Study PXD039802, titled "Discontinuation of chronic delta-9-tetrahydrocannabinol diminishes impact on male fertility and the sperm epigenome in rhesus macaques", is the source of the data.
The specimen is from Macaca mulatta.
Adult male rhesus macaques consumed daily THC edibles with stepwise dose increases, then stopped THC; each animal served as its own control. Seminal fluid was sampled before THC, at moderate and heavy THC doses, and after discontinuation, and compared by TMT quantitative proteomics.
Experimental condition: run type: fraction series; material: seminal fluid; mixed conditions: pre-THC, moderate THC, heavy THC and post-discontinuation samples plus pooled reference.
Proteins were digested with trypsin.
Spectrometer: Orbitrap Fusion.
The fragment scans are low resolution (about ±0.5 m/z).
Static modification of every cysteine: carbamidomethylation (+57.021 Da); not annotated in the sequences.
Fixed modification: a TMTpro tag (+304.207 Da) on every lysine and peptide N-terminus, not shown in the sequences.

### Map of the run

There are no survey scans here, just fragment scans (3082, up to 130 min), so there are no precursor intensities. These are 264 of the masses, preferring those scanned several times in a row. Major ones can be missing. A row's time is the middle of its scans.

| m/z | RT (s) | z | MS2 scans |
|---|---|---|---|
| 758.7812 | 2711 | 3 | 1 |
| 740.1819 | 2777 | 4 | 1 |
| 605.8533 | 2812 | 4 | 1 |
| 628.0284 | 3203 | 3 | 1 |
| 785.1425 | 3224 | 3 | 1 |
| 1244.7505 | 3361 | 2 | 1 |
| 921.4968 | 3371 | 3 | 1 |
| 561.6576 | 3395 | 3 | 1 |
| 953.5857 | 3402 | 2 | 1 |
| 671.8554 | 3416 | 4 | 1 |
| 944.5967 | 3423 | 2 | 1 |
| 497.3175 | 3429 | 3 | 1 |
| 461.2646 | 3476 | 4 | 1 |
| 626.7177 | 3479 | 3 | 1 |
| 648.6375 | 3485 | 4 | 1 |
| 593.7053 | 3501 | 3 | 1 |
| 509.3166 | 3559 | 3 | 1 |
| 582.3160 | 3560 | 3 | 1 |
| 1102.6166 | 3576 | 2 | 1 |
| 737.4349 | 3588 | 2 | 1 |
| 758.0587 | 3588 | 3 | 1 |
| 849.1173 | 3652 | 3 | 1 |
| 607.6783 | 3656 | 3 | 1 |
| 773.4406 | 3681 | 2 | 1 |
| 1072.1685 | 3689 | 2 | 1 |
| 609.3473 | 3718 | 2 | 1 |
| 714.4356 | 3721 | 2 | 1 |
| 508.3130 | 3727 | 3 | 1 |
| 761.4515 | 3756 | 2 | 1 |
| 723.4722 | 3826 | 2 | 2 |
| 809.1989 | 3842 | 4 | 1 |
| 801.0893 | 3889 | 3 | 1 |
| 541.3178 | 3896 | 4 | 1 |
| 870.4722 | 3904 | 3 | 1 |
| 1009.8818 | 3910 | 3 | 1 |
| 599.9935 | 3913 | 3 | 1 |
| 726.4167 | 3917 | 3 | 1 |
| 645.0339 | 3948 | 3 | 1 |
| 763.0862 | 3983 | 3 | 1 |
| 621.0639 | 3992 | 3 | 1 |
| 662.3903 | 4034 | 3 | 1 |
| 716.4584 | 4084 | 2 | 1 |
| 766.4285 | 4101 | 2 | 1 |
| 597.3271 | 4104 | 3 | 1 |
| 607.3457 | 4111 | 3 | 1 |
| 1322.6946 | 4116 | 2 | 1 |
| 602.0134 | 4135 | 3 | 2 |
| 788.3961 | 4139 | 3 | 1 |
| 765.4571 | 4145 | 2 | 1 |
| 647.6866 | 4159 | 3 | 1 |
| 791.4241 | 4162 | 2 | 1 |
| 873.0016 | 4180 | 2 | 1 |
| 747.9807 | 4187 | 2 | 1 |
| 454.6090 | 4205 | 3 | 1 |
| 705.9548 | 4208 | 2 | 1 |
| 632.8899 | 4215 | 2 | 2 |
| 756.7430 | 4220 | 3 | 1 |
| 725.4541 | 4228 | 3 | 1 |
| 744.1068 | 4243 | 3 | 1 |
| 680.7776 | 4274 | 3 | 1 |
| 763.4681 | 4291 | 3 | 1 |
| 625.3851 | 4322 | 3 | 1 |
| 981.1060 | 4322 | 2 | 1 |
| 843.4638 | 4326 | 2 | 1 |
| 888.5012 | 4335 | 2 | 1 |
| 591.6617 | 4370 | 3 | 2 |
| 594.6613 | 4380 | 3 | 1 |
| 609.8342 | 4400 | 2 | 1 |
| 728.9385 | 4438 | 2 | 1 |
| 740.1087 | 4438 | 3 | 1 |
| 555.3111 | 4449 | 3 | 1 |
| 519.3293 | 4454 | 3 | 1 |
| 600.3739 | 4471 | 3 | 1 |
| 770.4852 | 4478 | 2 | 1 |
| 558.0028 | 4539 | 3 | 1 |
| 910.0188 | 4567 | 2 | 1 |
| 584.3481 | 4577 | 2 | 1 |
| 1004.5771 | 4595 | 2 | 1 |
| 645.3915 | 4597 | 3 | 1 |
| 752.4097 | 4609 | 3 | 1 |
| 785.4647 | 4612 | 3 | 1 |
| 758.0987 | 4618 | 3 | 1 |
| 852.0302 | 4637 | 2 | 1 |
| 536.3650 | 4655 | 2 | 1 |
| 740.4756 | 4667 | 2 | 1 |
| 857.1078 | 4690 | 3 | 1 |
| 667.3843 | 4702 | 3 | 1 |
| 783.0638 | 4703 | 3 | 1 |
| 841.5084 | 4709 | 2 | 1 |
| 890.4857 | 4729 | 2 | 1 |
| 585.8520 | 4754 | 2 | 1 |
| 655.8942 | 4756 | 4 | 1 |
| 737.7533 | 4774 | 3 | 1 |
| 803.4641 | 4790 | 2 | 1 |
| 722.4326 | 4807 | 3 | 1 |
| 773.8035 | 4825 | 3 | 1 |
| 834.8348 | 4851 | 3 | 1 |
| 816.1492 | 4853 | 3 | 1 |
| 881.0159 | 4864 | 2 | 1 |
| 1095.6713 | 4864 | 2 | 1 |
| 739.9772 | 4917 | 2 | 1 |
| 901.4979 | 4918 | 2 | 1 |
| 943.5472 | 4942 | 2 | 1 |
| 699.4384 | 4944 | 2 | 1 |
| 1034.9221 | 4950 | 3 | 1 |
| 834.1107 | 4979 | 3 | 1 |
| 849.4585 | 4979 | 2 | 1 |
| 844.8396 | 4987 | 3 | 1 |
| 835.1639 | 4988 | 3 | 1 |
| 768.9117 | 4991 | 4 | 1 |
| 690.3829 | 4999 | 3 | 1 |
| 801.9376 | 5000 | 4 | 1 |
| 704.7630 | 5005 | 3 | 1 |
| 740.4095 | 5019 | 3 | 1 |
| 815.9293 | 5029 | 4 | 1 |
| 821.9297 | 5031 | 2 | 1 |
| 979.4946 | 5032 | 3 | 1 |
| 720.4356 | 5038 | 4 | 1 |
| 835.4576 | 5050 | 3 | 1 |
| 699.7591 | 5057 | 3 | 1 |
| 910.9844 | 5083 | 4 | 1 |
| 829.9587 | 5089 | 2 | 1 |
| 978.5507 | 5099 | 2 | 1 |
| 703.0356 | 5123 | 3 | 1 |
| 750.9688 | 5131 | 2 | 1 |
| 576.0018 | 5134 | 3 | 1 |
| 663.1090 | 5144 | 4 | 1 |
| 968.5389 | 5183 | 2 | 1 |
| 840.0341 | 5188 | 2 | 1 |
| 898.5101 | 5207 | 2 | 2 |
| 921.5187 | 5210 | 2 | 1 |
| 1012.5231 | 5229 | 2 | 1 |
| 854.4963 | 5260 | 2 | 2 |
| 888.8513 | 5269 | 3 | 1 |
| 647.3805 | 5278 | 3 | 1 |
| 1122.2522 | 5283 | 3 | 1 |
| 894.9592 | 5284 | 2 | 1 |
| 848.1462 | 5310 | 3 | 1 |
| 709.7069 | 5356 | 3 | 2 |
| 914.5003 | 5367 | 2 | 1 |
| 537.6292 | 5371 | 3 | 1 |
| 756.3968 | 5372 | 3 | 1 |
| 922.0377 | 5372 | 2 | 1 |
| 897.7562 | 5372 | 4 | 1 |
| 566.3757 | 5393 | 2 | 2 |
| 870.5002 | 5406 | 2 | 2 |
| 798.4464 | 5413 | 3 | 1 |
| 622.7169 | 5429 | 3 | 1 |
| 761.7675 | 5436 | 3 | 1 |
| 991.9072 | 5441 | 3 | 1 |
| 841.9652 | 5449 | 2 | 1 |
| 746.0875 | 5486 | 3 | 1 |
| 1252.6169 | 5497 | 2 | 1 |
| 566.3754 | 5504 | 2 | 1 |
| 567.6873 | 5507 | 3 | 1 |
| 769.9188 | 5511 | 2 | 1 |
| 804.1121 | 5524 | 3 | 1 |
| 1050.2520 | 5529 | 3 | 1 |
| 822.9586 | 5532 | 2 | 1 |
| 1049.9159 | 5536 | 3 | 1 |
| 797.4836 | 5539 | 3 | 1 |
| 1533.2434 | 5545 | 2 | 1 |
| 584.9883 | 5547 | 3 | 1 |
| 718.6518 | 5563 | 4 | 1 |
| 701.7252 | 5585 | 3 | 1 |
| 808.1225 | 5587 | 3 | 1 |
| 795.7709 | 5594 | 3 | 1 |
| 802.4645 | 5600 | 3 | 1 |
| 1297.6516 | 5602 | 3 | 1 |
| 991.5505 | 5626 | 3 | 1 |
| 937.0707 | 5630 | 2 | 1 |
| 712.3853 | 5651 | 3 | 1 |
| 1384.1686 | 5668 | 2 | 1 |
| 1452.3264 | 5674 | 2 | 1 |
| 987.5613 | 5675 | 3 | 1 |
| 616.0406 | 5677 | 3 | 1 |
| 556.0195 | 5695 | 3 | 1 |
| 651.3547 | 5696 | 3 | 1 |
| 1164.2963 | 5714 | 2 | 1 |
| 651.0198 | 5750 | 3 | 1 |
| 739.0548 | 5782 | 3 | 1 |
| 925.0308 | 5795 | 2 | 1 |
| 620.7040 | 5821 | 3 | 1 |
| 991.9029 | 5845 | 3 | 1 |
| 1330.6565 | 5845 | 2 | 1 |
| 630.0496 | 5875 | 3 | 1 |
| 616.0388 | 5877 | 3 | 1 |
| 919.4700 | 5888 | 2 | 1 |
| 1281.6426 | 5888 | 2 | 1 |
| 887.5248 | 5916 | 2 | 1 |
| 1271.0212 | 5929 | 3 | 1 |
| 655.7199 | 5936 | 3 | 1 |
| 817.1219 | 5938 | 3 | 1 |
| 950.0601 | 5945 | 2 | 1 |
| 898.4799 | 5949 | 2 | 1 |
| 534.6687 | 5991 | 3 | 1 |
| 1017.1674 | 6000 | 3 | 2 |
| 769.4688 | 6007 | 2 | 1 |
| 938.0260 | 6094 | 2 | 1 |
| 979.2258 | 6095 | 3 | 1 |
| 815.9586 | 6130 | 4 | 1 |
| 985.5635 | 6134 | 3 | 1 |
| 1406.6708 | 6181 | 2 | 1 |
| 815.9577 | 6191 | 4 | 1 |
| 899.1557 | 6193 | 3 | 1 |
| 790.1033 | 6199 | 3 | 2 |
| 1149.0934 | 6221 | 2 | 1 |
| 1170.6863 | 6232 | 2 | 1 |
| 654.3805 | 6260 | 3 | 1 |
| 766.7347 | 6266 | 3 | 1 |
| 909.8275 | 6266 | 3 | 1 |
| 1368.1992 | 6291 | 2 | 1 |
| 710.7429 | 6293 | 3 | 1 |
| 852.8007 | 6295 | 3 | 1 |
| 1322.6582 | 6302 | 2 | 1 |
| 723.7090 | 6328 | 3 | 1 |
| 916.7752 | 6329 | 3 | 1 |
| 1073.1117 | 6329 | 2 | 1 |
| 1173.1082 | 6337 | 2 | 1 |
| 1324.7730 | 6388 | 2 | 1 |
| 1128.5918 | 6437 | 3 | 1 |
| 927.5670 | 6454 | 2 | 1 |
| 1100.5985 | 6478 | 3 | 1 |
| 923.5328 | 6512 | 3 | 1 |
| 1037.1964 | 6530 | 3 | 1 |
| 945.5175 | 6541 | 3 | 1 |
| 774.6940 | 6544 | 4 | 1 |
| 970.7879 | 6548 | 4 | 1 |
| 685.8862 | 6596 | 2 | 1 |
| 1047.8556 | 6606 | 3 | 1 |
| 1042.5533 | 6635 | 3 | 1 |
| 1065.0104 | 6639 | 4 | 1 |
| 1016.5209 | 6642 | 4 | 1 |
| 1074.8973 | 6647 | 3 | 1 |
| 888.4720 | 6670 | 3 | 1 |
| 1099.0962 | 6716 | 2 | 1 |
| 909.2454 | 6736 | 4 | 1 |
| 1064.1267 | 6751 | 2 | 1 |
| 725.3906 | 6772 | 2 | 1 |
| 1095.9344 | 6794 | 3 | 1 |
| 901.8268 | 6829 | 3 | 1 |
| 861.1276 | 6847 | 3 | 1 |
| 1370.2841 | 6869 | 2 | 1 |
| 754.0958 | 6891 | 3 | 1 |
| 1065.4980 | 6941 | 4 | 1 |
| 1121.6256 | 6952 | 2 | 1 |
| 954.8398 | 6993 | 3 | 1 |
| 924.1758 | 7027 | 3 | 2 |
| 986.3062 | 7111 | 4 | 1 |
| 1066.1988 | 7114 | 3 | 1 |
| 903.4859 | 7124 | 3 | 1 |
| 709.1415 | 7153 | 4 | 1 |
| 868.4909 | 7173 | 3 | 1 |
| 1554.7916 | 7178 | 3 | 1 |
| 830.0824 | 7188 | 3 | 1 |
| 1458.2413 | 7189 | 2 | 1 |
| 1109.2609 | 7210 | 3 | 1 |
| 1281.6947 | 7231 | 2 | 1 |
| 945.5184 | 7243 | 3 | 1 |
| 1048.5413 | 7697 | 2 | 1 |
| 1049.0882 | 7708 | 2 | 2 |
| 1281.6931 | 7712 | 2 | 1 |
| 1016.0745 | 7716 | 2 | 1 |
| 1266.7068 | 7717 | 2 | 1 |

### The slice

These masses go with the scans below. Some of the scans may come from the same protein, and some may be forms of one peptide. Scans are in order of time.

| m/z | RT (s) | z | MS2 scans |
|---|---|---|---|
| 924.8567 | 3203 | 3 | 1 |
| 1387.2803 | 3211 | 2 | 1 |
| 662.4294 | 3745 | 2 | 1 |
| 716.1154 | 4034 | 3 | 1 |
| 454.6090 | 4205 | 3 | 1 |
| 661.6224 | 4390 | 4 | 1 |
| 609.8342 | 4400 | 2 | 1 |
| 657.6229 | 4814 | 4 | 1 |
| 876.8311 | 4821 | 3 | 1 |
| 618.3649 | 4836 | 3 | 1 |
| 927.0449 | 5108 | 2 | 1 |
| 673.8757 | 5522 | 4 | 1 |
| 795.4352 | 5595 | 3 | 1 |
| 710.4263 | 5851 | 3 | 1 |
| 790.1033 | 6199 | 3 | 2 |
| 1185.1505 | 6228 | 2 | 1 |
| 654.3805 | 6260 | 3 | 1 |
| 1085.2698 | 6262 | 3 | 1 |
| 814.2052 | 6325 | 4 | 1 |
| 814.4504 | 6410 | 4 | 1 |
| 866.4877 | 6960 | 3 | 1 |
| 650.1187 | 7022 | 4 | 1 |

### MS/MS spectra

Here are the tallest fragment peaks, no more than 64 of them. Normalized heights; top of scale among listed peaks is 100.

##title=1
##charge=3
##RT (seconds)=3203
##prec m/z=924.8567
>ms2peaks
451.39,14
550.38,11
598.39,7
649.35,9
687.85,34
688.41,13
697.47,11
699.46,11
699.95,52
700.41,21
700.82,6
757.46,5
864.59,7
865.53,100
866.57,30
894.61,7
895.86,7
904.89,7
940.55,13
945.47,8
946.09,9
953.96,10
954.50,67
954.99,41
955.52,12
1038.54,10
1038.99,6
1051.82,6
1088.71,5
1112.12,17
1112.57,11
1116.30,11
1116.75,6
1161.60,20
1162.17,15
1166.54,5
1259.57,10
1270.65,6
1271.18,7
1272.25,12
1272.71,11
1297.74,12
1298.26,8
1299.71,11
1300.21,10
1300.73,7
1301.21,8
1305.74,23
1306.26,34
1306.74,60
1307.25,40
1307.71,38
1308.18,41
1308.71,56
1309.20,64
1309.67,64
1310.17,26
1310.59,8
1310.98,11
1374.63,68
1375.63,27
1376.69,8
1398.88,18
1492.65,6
Sequence: HRPQCFEDTKPAFVK, 99%
Protein: Carboxylic ester hydrolase (CES5A, F7AIM4)
Peaks accounted for: 451.39 y1, 550.38 y2, 598.39 b2, 649.35 y6++, 687.85 b8++, 697.47 y3, 699.95 y7++, 757.46 y8++, 865.53 y5, 866.57 y5 iso1, 895.86 y10++, 945.47 b10-H2O++, 954.50 b10++, 1038.54 b12++, 1112.12 b13++, 1161.60 b14++, 1166.54 y14++, 1259.57 b7, 1297.74 y6, 1374.63 b8, 1375.63 b8 iso1, 1398.88 y7

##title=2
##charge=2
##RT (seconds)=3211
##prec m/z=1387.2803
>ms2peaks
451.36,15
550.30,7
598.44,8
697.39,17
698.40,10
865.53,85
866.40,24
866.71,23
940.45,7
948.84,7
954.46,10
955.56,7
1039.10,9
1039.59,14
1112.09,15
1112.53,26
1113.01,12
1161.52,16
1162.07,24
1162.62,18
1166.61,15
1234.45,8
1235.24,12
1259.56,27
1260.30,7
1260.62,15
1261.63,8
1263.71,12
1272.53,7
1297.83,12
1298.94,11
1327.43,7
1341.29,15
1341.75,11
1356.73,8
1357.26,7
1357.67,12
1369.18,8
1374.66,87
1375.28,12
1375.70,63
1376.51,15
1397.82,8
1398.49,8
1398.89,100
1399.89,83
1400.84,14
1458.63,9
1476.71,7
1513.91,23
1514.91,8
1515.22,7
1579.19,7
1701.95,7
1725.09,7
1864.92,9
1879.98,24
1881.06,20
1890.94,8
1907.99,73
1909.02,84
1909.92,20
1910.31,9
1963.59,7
Sequence: HRPQCFEDTKPAFVK picked at isotope +1, 98%
Protein: Carboxylic ester hydrolase (CES5A, F7AIM4)
Peaks accounted for: 451.36 y1, 550.30 y2, 598.44 b2, 697.39 y3, 865.53 y5, 866.40 y5 iso1, 954.46 b10++, 1039.59 y12++, 1112.09 b13++, 1112.53 b6-H2O, 1166.61 y14++, 1259.56 b7, 1297.83 y6, 1298.94 y6 iso1, 1356.73 b8-H2O, 1357.67 b8-NH3, 1374.66 b8, 1398.89 y7, 1399.89 y7 iso1, 1458.63 b9-NH3, 1513.91 y8, 1514.91 y8 iso1, 1879.98 a10, 1890.94 b10-NH3, 1907.99 b10, 1909.02 b10 iso1

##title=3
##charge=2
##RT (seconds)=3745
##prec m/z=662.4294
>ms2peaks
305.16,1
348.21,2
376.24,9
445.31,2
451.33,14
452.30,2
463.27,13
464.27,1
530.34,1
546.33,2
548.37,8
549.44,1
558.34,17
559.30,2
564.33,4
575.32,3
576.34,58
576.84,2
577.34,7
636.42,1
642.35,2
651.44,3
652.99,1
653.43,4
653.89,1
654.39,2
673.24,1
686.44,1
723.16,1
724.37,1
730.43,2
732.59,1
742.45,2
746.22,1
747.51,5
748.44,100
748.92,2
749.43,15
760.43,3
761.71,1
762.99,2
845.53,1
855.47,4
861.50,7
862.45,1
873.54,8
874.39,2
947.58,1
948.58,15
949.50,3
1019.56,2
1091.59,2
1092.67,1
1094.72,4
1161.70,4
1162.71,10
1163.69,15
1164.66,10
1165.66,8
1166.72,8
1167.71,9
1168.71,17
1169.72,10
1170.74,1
Sequence: ASIPSIK, 99%
Protein: Phosphoglycerate kinase (PGK2, F7H0D2)
Peaks accounted for: 376.24 b1, 451.33 y1, 452.30 y1 iso1, 463.27 b2, 464.27 b2 iso1, 548.37 a3, 558.34 b3-H2O, 559.30 b3-H2O iso1, 564.33 y2, 576.34 b3, 651.44 y3, 653.43 prec-H2O++, 748.44 y4, 760.43 b5, 855.47 b6-H2O, 861.50 y5, 862.45 y5 iso1, 873.54 b6, 874.39 b6 iso1, 948.58 y6, 949.50 y6 iso1

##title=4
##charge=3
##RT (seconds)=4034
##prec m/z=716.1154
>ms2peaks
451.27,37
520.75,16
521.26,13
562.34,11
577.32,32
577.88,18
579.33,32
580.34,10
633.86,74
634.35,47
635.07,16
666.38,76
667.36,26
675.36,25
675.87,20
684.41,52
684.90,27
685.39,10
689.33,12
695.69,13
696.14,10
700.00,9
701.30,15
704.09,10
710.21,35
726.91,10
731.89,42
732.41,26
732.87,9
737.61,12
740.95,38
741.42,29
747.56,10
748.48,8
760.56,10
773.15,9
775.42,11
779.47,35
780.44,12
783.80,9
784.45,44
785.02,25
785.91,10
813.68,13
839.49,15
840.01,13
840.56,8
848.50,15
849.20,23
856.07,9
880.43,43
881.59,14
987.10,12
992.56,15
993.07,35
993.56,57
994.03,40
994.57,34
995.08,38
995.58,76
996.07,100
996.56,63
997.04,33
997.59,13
Sequence: SSKELLTLSQK, 99%
Protein: Carboxylic ester hydrolase (CES5A, F7AIM4)
Peaks accounted for: 451.27 y1, 520.75 b4++, 562.34 y2-NH3, 577.32 b5++, 579.33 y2, 580.34 y2 iso1, 633.86 b6++, 666.38 y3, 667.36 y3 iso1, 684.41 b7++, 710.21 prec-H2O+++, 740.95 b8++, 779.47 y4, 780.44 y4 iso1, 784.45 b9++, 848.50 b10++, 880.43 y5, 881.59 y5 iso1, 993.56 y6

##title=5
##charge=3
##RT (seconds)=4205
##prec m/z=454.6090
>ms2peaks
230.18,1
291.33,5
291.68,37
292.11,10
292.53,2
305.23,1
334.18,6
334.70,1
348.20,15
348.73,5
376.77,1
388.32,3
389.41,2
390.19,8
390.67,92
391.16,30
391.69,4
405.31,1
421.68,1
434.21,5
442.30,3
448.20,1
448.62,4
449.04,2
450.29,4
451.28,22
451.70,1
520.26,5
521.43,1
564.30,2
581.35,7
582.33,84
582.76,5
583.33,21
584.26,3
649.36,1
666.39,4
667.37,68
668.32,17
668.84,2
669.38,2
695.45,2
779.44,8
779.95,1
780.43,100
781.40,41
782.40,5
Sequence: ASGFLMK, 99%
Protein: Phosphoglycerate kinase (PGK2, F7H0D2)
Peaks accounted for: 291.68 y2++, 334.18 b4++, 348.20 a1 or y3++, 390.67 b5++, 450.29 y5++, 451.28 y1, 520.26 b3, 521.43 b3 iso1, 564.30 y2-H2O, 582.33 y2, 667.37 b4, 668.32 b4 iso1, 695.45 y3, 780.43 b5, 781.40 b5 iso1

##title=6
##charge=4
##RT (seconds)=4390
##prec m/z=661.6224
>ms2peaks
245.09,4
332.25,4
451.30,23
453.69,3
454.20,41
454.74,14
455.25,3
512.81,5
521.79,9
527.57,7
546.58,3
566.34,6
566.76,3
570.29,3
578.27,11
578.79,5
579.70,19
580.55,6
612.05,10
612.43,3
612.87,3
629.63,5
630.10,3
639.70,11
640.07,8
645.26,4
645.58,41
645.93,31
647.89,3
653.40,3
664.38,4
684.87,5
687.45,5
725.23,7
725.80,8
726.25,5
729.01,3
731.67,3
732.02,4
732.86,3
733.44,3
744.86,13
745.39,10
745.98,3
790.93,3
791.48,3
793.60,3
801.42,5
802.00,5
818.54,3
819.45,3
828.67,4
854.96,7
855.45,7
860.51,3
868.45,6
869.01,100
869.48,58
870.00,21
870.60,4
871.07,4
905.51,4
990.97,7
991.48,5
Sequence: AVVLMSHLGRPDGVPM[Oxidation]PDK, 99%
Protein: Phosphoglycerate kinase (PGK2, F7H0D2)
Peaks accounted for: 451.30 y1, 454.20 y5++, 521.79 b7++ or b12-H2O+++, 566.34 y2, 578.27 b8++, 579.70 b14+++, 612.05 b15+++, 687.45 b4, 733.44 b11++, 744.86 y11++, 818.54 b5, 869.01 b14++, 905.51 b6

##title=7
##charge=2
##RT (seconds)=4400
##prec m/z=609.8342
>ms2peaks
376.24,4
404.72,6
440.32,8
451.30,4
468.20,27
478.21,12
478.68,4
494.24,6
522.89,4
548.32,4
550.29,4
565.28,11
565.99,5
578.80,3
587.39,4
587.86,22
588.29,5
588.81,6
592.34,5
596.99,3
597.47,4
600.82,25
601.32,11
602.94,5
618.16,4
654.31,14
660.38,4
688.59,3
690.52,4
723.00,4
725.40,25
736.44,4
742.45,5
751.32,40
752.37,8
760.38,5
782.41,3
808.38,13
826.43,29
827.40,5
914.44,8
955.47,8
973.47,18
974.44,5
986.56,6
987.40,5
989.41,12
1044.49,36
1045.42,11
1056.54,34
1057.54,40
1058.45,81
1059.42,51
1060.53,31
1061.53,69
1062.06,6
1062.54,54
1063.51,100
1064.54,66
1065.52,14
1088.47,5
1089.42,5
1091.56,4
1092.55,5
Sequence: YWATFAR, 99%
Protein: Carboxylic ester hydrolase (CES5A, F7AIM4)
Peaks accounted for: 440.32 a1, 468.20 b1, 494.24 y4, 548.32 y5-NH3, 565.28 y5, 600.82 prec-H2O++, 654.31 b2, 725.40 b3, 751.32 y6, 752.37 y6 iso1, 808.38 b4-H2O, 826.43 b4, 827.40 b4 iso1, 955.47 b5-H2O, 973.47 b5, 974.44 b5 iso1, 1044.49 b6, 1045.42 b6 iso1

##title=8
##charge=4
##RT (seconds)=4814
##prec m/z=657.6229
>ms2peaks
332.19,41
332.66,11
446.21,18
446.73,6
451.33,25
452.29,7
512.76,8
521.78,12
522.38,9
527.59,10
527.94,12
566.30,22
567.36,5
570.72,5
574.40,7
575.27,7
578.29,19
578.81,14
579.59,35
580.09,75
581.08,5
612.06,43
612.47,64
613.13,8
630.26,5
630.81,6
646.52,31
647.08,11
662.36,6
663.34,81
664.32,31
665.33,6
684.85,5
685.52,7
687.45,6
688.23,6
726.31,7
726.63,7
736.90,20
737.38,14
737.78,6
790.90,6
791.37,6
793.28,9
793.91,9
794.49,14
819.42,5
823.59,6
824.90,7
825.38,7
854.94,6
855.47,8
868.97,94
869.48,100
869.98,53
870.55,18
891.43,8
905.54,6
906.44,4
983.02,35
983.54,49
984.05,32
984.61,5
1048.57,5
Relative to scan 6, this peptide measures about 16.00 Da lighter. Recurring here: scan 6's b4, b8++, b14++, b14+++, b15+++, y1 and y2. Shifted by that mass, divided by the ion's charge: scan 6's y5++ to 446.21, y11++ to 736.90.
Sequence: AVVLMSHLGRPDGVPMPDK, 99%
Protein: Phosphoglycerate kinase (PGK2, F7H0D2)
Peaks accounted for: 332.19 y3++, 446.21 y5++, 451.33 y1, 452.29 y1 iso1, 521.78 b7++ or b12-H2O+++, 527.94 b12+++, 566.30 y2, 567.36 y2 iso1, 574.40 b3, 578.29 b8++, 580.09 b14+++, 612.06 b15+++, 630.26 y9++, 663.34 y3, 664.32 y3 iso1, 684.85 b10++, 687.45 b4, 736.90 y11++, 790.90 b12++, 793.91 y12++, 794.49 y4, 819.42 b13++, 869.48 b14++, 891.43 y5, 983.54 b16++

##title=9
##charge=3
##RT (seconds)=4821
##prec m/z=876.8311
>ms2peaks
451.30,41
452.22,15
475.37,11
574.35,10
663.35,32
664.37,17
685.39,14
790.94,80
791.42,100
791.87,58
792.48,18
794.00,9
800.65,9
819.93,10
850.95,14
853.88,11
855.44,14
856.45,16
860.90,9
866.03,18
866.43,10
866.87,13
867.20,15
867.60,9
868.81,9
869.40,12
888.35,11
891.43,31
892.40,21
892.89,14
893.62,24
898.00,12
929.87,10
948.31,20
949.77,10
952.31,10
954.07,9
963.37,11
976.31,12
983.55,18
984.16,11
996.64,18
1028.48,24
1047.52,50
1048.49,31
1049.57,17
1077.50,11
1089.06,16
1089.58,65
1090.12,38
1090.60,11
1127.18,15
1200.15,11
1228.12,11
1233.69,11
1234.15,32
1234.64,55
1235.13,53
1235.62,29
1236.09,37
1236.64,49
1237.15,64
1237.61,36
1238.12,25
Sequence: AVVLMSHLGRPDGVPMPDK picked at isotope +1, 99%
Protein: Phosphoglycerate kinase (PGK2, F7H0D2)
Peaks accounted for: 451.30 y1, 452.22 y1 iso1, 475.37 b2, 574.35 b3, 663.35 y3, 664.37 y3 iso1, 685.39 b10++ or y16+++, 791.42 b12++, 868.81 b14++, 891.43 y5, 892.40 y5 iso1, 1047.52 y7, 1048.49 y7 iso1, 1077.50 y17++, 1089.58 b18++

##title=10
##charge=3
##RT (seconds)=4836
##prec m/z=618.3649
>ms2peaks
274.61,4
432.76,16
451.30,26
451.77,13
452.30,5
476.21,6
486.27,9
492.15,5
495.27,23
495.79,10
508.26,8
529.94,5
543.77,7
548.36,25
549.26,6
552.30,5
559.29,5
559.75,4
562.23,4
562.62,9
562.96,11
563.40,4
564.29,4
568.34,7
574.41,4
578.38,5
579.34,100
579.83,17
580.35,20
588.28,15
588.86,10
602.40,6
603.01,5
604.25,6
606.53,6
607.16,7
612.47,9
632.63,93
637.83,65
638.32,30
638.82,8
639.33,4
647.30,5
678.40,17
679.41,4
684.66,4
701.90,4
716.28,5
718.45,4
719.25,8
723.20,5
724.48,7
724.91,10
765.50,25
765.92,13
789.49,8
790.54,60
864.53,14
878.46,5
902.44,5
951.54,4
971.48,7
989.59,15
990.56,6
Sequence: DQVAALSWVQK, 99%
Protein: Carboxylic ester hydrolase (CES5A, F7AIM4)
Peaks accounted for: 432.76 y4++, 451.30 y1, 451.77 b6++, 476.21 y5++, 486.27 b7-H2O++, 495.27 b7++, 548.36 b2, 549.26 b2 iso1, 568.34 y7++, 579.34 y2, 588.28 b8++, 612.47 prec-H2O+++, 637.83 b9++, 647.30 b3, 678.40 y3, 679.41 y3 iso1, 701.90 b10++, 718.45 b4, 789.49 b5, 864.53 y4, 951.54 y5, 989.59 b7, 990.56 b7 iso1

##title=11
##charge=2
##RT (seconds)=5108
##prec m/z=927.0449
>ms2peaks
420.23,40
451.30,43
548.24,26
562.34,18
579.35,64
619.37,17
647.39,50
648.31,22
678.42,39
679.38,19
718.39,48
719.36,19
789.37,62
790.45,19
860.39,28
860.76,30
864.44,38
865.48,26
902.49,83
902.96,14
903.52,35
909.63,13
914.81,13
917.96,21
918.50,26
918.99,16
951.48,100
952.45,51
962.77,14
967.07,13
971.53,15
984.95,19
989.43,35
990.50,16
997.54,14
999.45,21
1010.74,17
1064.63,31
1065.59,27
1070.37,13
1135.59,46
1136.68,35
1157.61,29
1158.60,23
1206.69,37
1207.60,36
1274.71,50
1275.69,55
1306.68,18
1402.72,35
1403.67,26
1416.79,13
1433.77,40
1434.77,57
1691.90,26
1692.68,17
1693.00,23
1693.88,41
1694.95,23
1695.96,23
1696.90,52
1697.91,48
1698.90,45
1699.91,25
The same neutral mass as scan 10, in a different charge state, but 5 min later. Shared peaks include that scan's b4, b5, b7, y1, y2, y3, y4 and y5.
Sequence: DQVAALSWVQK, 99%
Protein: Carboxylic ester hydrolase (CES5A, F7AIM4)
Peaks accounted for: 420.23 b1, 451.30 y1, 548.24 b2, 562.34 y2-NH3, 579.35 y2, 619.37 a3, 647.39 b3, 648.31 b3 iso1, 678.42 y3, 679.38 y3 iso1, 718.39 b4, 719.36 b4 iso1, 789.37 b5, 790.45 b5 iso1, 864.44 y4, 865.48 y4 iso1, 902.49 b6, 917.96 prec-H2O++, 951.48 y5, 952.45 y5 iso1, 971.53 b7-H2O, 989.43 b7, 990.50 b7 iso1, 1064.63 y6, 1135.59 y7, 1136.68 y7 iso1, 1157.61 b8-H2O, 1206.69 y8, 1274.71 b9, 1402.72 b10, 1403.67 b10 iso1, 1416.79 y10-NH3, 1433.77 y10

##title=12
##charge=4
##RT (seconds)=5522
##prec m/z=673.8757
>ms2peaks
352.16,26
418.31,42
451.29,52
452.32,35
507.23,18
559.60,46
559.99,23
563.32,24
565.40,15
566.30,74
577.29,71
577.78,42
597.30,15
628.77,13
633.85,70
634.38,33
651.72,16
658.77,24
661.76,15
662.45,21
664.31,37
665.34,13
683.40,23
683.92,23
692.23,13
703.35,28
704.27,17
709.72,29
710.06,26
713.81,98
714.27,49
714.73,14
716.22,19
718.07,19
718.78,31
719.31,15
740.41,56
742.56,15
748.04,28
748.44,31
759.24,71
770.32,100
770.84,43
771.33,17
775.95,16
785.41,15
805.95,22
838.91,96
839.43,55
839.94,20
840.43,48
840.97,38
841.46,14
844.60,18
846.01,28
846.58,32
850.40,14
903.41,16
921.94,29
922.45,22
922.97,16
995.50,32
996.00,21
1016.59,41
Sequence: IPPQYLHLVANEYFHDK, 99%
Protein: Carboxylic ester hydrolase (CES5A, F7AIM4)
Peaks accounted for: 352.16 y3++, 418.31 b1, 451.29 y1, 507.23 y5++, 566.30 y2, 577.29 b7++, 628.77 y7++, 633.85 b8++, 664.31 y8++, 683.40 b9++, 703.35 y3, 704.27 y3 iso1, 710.06 b10-H2O++ or b15+++, 713.81 y9++, 718.78 b10++, 740.41 b4, 759.24 y16+++, 770.32 y10++, 775.95 b11++, 838.91 y11++, 840.97 b12++, 850.40 y4, 903.41 b5, 921.94 b13++, 995.50 b14++, 1016.59 b6

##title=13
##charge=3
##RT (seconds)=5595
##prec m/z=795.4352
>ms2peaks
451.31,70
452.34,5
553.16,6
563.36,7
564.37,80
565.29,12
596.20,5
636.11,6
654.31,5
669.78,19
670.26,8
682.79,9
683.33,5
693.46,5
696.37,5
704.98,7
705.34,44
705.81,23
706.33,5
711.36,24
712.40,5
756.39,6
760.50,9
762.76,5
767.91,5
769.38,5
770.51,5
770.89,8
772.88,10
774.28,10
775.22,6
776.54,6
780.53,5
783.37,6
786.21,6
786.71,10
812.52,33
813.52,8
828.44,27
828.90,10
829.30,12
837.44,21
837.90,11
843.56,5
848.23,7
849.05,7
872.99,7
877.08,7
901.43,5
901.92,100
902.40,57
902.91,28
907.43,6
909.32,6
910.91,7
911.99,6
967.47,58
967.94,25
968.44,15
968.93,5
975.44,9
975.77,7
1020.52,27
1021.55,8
Sequence: VNEM[Oxidation]IIGGGM[Oxidation]AYTFLK, 99%
Protein: Phosphoglycerate kinase (PGK2, F7H0D2)
Peaks accounted for: 451.31 y1, 452.34 y1 iso1, 564.37 y2, 565.29 y2 iso1, 654.31 y9++, 669.78 b10++, 682.79 y10++, 693.46 y3-H2O, 705.34 b11++, 711.36 y3, 712.40 y3 iso1, 812.52 y4, 813.52 y4 iso1, 828.44 b13-H2O++, 837.44 b13++, 901.92 b14-H2O++, 907.43 b5, 910.91 b14++, 967.47 b15++, 975.44 y5, 1020.52 b6, 1021.55 b6 iso1

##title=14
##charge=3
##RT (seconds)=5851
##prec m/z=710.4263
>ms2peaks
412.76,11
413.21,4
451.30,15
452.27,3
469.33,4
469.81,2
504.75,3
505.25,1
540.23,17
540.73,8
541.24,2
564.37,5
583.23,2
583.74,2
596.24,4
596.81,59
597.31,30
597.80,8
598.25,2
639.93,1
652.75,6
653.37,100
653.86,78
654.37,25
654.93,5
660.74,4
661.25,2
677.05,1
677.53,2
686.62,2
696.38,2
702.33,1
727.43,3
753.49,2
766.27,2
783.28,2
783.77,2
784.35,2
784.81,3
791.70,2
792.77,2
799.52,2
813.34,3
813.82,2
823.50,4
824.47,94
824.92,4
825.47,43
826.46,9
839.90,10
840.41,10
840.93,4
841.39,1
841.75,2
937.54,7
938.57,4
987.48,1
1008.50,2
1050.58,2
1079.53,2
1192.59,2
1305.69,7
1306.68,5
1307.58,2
Sequence: AIM[Oxidation]ESGVAIIPYLK, 99%
Protein: Carboxylic ester hydrolase (CES5A, F7AIM4)
Peaks accounted for: 412.76 y4++, 451.30 y1, 452.27 y1 iso1, 469.33 y5++, 504.75 b7++, 540.23 b8++, 564.37 y2, 596.81 b9++, 653.37 b10++, 727.43 y3, 824.47 y4, 840.41 b13++, 937.54 y5, 938.57 y5 iso1, 1008.50 b7, 1050.58 y6, 1079.53 b8, 1192.59 b9, 1305.69 b10, 1306.68 b10 iso1

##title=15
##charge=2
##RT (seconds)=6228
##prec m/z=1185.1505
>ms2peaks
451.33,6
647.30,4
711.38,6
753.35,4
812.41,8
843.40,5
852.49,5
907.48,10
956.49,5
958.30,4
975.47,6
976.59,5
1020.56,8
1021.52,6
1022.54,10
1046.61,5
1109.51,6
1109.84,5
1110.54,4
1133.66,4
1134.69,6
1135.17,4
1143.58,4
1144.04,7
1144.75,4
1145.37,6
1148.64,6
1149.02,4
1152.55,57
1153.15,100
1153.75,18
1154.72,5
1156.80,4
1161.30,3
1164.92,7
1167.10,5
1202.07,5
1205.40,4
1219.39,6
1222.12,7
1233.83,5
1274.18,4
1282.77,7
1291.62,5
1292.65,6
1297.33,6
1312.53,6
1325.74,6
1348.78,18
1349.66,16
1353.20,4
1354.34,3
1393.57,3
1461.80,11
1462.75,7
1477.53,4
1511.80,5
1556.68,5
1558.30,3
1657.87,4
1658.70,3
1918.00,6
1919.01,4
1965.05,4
Sequence: VNEM[Oxidation]IIGGGMAYTFLK picked at isotope +1, 99%
Protein: Phosphoglycerate kinase (PGK2, F7H0D2)
Peaks accounted for: 451.33 y1, 647.30 b3, 711.38 y3, 812.41 y4, 907.48 b5, 975.47 y5, 1020.56 b6, 1021.52 b6 iso1, 1046.61 y6, 1134.69 b8, 1291.62 y9, 1348.78 y10, 1349.66 y10 iso1, 1393.57 b11, 1461.80 y11, 1462.75 y11 iso1, 1556.68 b12, 1657.87 b13, 1658.70 b13 iso1, 1918.00 b15, 1919.01 b15 iso1, 1965.05 y15

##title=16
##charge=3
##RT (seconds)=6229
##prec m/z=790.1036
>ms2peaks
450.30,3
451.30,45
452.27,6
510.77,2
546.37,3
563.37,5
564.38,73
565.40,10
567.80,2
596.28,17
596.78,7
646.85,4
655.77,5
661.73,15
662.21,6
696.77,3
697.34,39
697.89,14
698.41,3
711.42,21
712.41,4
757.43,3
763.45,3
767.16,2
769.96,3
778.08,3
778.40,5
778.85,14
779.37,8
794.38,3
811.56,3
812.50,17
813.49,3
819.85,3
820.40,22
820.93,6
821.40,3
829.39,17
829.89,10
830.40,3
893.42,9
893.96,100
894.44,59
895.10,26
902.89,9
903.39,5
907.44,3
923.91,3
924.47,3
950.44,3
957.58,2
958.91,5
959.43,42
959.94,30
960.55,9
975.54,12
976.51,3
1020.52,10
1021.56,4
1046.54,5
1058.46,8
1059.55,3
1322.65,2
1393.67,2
Against scan 13, this peptide measures about 15.99 Da lighter. The peaks in common include scan 13's b5, b6, y1, y2, y3, y4 and y5. Moved by the same mass, divided by the ion's charge: that scan's b10++ to 661.73, b11++ to 697.34, b13++ to 829.39, b14++ to 902.89, b15++ to 959.43.
Sequence: VNEM[Oxidation]IIGGGMAYTFLK, 99%
Protein: Phosphoglycerate kinase (PGK2, F7H0D2)
Peaks accounted for: 451.30 y1, 452.27 y1 iso1, 546.37 y2-H2O, 564.38 y2, 565.40 y2 iso1, 567.80 b8++, 596.28 b9++, 661.73 b10++, 697.34 b11++, 711.42 y3, 712.41 y3 iso1, 769.96 b12-H2O++, 778.85 b12++, 794.38 b4, 812.50 y4, 813.49 y4 iso1, 820.40 b13-H2O++, 829.39 b13++, 893.96 b14-H2O++, 902.89 b14++, 907.44 b5, 950.44 b15-H2O++, 957.58 y5-H2O, 959.43 b15++, 975.54 y5, 976.51 y5 iso1, 1020.52 b6, 1021.56 b6 iso1, 1046.54 y6, 1322.65 b10, 1393.67 b11

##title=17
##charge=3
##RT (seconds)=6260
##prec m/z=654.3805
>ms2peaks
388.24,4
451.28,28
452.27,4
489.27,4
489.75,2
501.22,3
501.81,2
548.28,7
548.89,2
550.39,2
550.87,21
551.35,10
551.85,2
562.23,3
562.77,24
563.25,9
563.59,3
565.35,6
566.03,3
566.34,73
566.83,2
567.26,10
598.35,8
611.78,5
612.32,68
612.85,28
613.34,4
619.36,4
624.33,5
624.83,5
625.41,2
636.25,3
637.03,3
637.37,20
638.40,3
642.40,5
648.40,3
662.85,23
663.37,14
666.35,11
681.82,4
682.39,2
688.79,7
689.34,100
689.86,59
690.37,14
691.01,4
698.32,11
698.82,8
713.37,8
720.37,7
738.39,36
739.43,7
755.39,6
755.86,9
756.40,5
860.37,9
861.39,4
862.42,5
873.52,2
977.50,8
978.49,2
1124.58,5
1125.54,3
Sequence: ITFPVDFVTADK, 99%
Protein: Phosphoglycerate kinase (PGK2, F7H0D2)
Peaks accounted for: 451.28 y1, 452.27 y1 iso1, 489.27 b6++, 548.28 y2-H2O, 550.39 y7++, 562.77 b7++, 566.34 y2, 612.32 b8++, 619.36 y3-H2O, 637.37 y3, 662.85 b9++, 666.35 b3, 689.34 b10-H2O++, 698.32 b10++, 720.37 y4-H2O, 738.39 y4, 739.43 y4 iso1, 755.86 b11++, 862.42 b5, 977.50 b6, 978.49 b6 iso1, 1124.58 b7, 1125.54 b7 iso1

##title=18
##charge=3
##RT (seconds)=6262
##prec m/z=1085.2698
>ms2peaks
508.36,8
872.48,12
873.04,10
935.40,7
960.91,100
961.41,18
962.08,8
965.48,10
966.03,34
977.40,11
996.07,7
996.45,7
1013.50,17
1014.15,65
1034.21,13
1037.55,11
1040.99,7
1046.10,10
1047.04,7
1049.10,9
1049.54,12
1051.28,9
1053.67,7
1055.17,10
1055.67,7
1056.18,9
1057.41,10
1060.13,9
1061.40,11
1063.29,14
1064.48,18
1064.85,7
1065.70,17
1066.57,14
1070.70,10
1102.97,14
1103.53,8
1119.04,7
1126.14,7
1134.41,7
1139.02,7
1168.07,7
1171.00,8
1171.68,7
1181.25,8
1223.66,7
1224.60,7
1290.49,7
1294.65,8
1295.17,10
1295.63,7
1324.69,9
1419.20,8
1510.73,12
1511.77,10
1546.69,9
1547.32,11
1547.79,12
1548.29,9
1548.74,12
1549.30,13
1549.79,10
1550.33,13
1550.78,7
Sequence: ITFPVDFVTADKFDENAQVGK, 99%
Protein: Phosphoglycerate kinase (PGK2, F7H0D2)
Peaks accounted for: 508.36 y2, 872.48 y10++, 966.03 y12++, 977.40 b6, 1049.54 y7, 1102.97 b14++, 1139.02 y15++, 1223.66 b8, 1295.17 y18++, 1324.69 b9, 1510.73 b11, 1511.77 b11 iso1

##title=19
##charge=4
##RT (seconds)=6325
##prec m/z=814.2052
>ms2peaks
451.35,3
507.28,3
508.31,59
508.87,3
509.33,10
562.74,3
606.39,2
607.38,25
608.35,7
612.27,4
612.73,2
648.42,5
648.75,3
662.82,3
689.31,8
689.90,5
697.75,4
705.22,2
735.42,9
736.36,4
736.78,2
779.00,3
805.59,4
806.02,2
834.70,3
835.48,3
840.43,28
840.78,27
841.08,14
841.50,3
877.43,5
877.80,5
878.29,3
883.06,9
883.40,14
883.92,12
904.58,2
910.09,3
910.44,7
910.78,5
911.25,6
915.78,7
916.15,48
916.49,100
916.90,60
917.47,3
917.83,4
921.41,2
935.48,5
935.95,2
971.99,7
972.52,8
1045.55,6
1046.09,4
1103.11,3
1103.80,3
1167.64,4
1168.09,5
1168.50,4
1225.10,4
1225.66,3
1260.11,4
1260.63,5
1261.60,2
Sequence: ITFPVDFVTADKFDENAQVGK, 90%
Protein: Phosphoglycerate kinase (PGK2, F7H0D2)
Peaks accounted for: 451.35 y1, 508.31 y2, 607.38 y3, 608.35 y3 iso1, 648.42 b3-H2O, 735.42 y4, 736.36 y4 iso1, 972.52 b12++, 1045.55 b13++, 1103.11 b14++, 1167.64 b15++, 1260.11 b17++

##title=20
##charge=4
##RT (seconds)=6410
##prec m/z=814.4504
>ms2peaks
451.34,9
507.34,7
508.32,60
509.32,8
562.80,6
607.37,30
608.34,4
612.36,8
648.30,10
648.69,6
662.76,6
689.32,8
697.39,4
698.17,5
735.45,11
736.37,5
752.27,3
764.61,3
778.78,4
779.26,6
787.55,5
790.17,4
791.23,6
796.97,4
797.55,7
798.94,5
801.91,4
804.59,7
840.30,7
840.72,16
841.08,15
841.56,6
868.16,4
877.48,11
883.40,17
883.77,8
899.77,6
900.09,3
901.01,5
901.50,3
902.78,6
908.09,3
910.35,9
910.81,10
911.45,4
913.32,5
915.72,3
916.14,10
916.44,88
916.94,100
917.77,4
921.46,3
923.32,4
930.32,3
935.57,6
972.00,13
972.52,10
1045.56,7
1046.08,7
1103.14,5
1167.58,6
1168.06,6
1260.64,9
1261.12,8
Compared with scan 19, this peptide measures about 0.98 Da heavier. The peaks in common include scan 19's b13++, b14++, b15++, y1, y2, y3 and y4.
Sequence: ITFPVDFVTADKFDEN[Deamidated]AQVGK, 65%; ITFPVDFVTADKFDENAQ[Deamidated]VGK, 15%
Protein: Phosphoglycerate kinase (PGK2, F7H0D2)
Fragments explained for the first candidate: 451.34 y1, 508.32 y2, 509.32 y2 iso1, 607.37 y3, 608.34 y3 iso1, 612.36 b8++, 648.30 b3-H2O, 689.32 b10-H2O++, 735.45 y4, 736.37 y4 iso1, 972.00 b12++, 1045.56 b13++, 1103.14 b14++, 1167.58 b15++, 1260.64 b17++

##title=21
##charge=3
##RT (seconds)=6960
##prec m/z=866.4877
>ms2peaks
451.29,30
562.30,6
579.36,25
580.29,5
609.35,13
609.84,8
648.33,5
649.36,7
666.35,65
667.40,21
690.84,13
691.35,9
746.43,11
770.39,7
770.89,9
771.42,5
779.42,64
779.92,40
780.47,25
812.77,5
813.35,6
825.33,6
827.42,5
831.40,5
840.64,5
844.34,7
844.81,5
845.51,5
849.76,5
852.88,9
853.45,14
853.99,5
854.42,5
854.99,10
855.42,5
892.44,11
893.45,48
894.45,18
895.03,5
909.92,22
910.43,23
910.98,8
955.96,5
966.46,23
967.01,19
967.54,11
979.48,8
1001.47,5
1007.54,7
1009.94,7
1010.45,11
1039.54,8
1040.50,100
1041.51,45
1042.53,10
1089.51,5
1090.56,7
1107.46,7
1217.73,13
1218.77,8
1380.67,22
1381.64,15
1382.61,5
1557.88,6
Sequence: VVDGAFFPNEPLDLLSQK, 99%
Protein: Carboxylic ester hydrolase (CES5A, F7AIM4)
Peaks accounted for: 451.29 y1, 562.30 y2-NH3, 579.36 y2, 580.29 y2 iso1, 609.35 y8++, 648.33 y3-H2O, 649.36 y3-NH3, 666.35 y3, 667.40 y3 iso1, 690.84 b10++, 746.43 b5, 770.39 y11-H2O++, 779.42 y4, 779.92 y11++, 852.88 y12++, 892.44 y5, 893.45 b6, 894.45 b6 iso1, 910.43 b14++, 966.46 b15++, 1007.54 y6, 1010.45 b16++, 1040.50 b7, 1041.51 b7 iso1, 1217.73 y8, 1218.77 y8 iso1, 1380.67 b10, 1381.64 b10 iso1, 1557.88 y11

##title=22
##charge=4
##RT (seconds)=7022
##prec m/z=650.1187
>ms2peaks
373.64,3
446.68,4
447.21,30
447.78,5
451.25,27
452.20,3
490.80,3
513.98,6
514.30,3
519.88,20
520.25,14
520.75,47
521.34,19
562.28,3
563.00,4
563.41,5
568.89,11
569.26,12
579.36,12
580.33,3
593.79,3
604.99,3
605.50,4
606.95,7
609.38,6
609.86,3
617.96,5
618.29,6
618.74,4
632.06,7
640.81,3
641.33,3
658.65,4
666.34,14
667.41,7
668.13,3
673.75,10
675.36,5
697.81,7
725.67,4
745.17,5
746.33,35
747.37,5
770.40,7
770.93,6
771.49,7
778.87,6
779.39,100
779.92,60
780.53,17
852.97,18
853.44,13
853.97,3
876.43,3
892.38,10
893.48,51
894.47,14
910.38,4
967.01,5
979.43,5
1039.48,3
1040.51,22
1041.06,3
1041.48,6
Same neutral mass as scan 21, in a different charge state. The peaks in common include that scan's b7, y1, y2, y3, y4, y5, y11++ and y12++.
Sequence: VVDGAFFPNEPLDLLSQK, 99%
Protein: Carboxylic ester hydrolase (CES5A, F7AIM4)
Peaks accounted for: 447.21 b6++ or y5++, 451.25 y1, 452.20 y1 iso1, 520.75 b7++, 562.28 y2-NH3, 579.36 y2, 580.33 y2 iso1, 618.29 b3, 666.34 y3, 667.41 y3 iso1, 673.75 y9++, 675.36 b4, 746.33 b5, 747.37 b5 iso1, 779.39 y4, 779.92 y11++, 852.97 y12++, 892.38 y5, 893.48 b6, 894.47 b6 iso1, 1040.51 b7

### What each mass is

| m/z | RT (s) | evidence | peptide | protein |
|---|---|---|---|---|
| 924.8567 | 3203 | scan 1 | HRPQCFEDTKPAFVK | CES5A |
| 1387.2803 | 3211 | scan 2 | HRPQCFEDTKPAFVK picked at isotope +1 | CES5A |
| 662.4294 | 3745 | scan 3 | ASIPSIK | PGK2 |
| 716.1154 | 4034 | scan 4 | SSKELLTLSQK | CES5A |
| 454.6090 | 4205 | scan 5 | ASGFLMK | PGK2 |
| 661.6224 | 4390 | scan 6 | AVVLMSHLGRPDGVPM[Oxidation]PDK | PGK2 |
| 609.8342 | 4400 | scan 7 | YWATFAR | CES5A |
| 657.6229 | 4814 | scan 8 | AVVLMSHLGRPDGVPMPDK | PGK2 |
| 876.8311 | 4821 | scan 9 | AVVLMSHLGRPDGVPMPDK picked at isotope +1 | PGK2 |
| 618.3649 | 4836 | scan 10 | DQVAALSWVQK | CES5A |
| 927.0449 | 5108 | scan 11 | DQVAALSWVQK | CES5A |
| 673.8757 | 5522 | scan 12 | IPPQYLHLVANEYFHDK | CES5A |
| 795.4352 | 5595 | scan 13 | VNEM[Oxidation]IIGGGM[Oxidation]AYTFLK | PGK2 |
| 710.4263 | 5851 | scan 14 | AIM[Oxidation]ESGVAIIPYLK | CES5A |
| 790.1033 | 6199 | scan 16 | VNEM[Oxidation]IIGGGMAYTFLK | PGK2 |
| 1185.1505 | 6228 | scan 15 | VNEM[Oxidation]IIGGGMAYTFLK picked at isotope +1 | PGK2 |
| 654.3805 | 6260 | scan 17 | ITFPVDFVTADK | PGK2 |
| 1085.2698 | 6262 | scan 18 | ITFPVDFVTADKFDENAQVGK | PGK2 |
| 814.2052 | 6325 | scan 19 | ITFPVDFVTADKFDENAQVGK | PGK2 |
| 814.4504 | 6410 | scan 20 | ITFPVDFVTADKFDEN[Deamidated]AQVGK (site uncertain) | PGK2 |
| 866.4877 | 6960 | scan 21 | VVDGAFFPNEPLDLLSQK | CES5A |
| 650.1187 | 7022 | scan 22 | VVDGAFFPNEPLDLLSQK | CES5A |

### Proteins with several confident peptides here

- Scans 1, 2, 4, 7, 10, 11, 12, 14, 21 and 22: 7 peptides of Carboxylic ester hydrolase (CES5A, F7AIM4). These scans cover residues 226-236, 276-289, 324-334, 341-358, 405-421, 465-479 and 519-525 of its 604 residues.
- Scans 3, 5, 6, 8, 9, 13, 15, 16, 17, 18, 19 and 20: 6 peptides of Phosphoglycerate kinase (PGK2, F7H0D2). These scans cover residues 22-28, 37-55, 165-171, 211-226 and 260-280 of its 377 residues.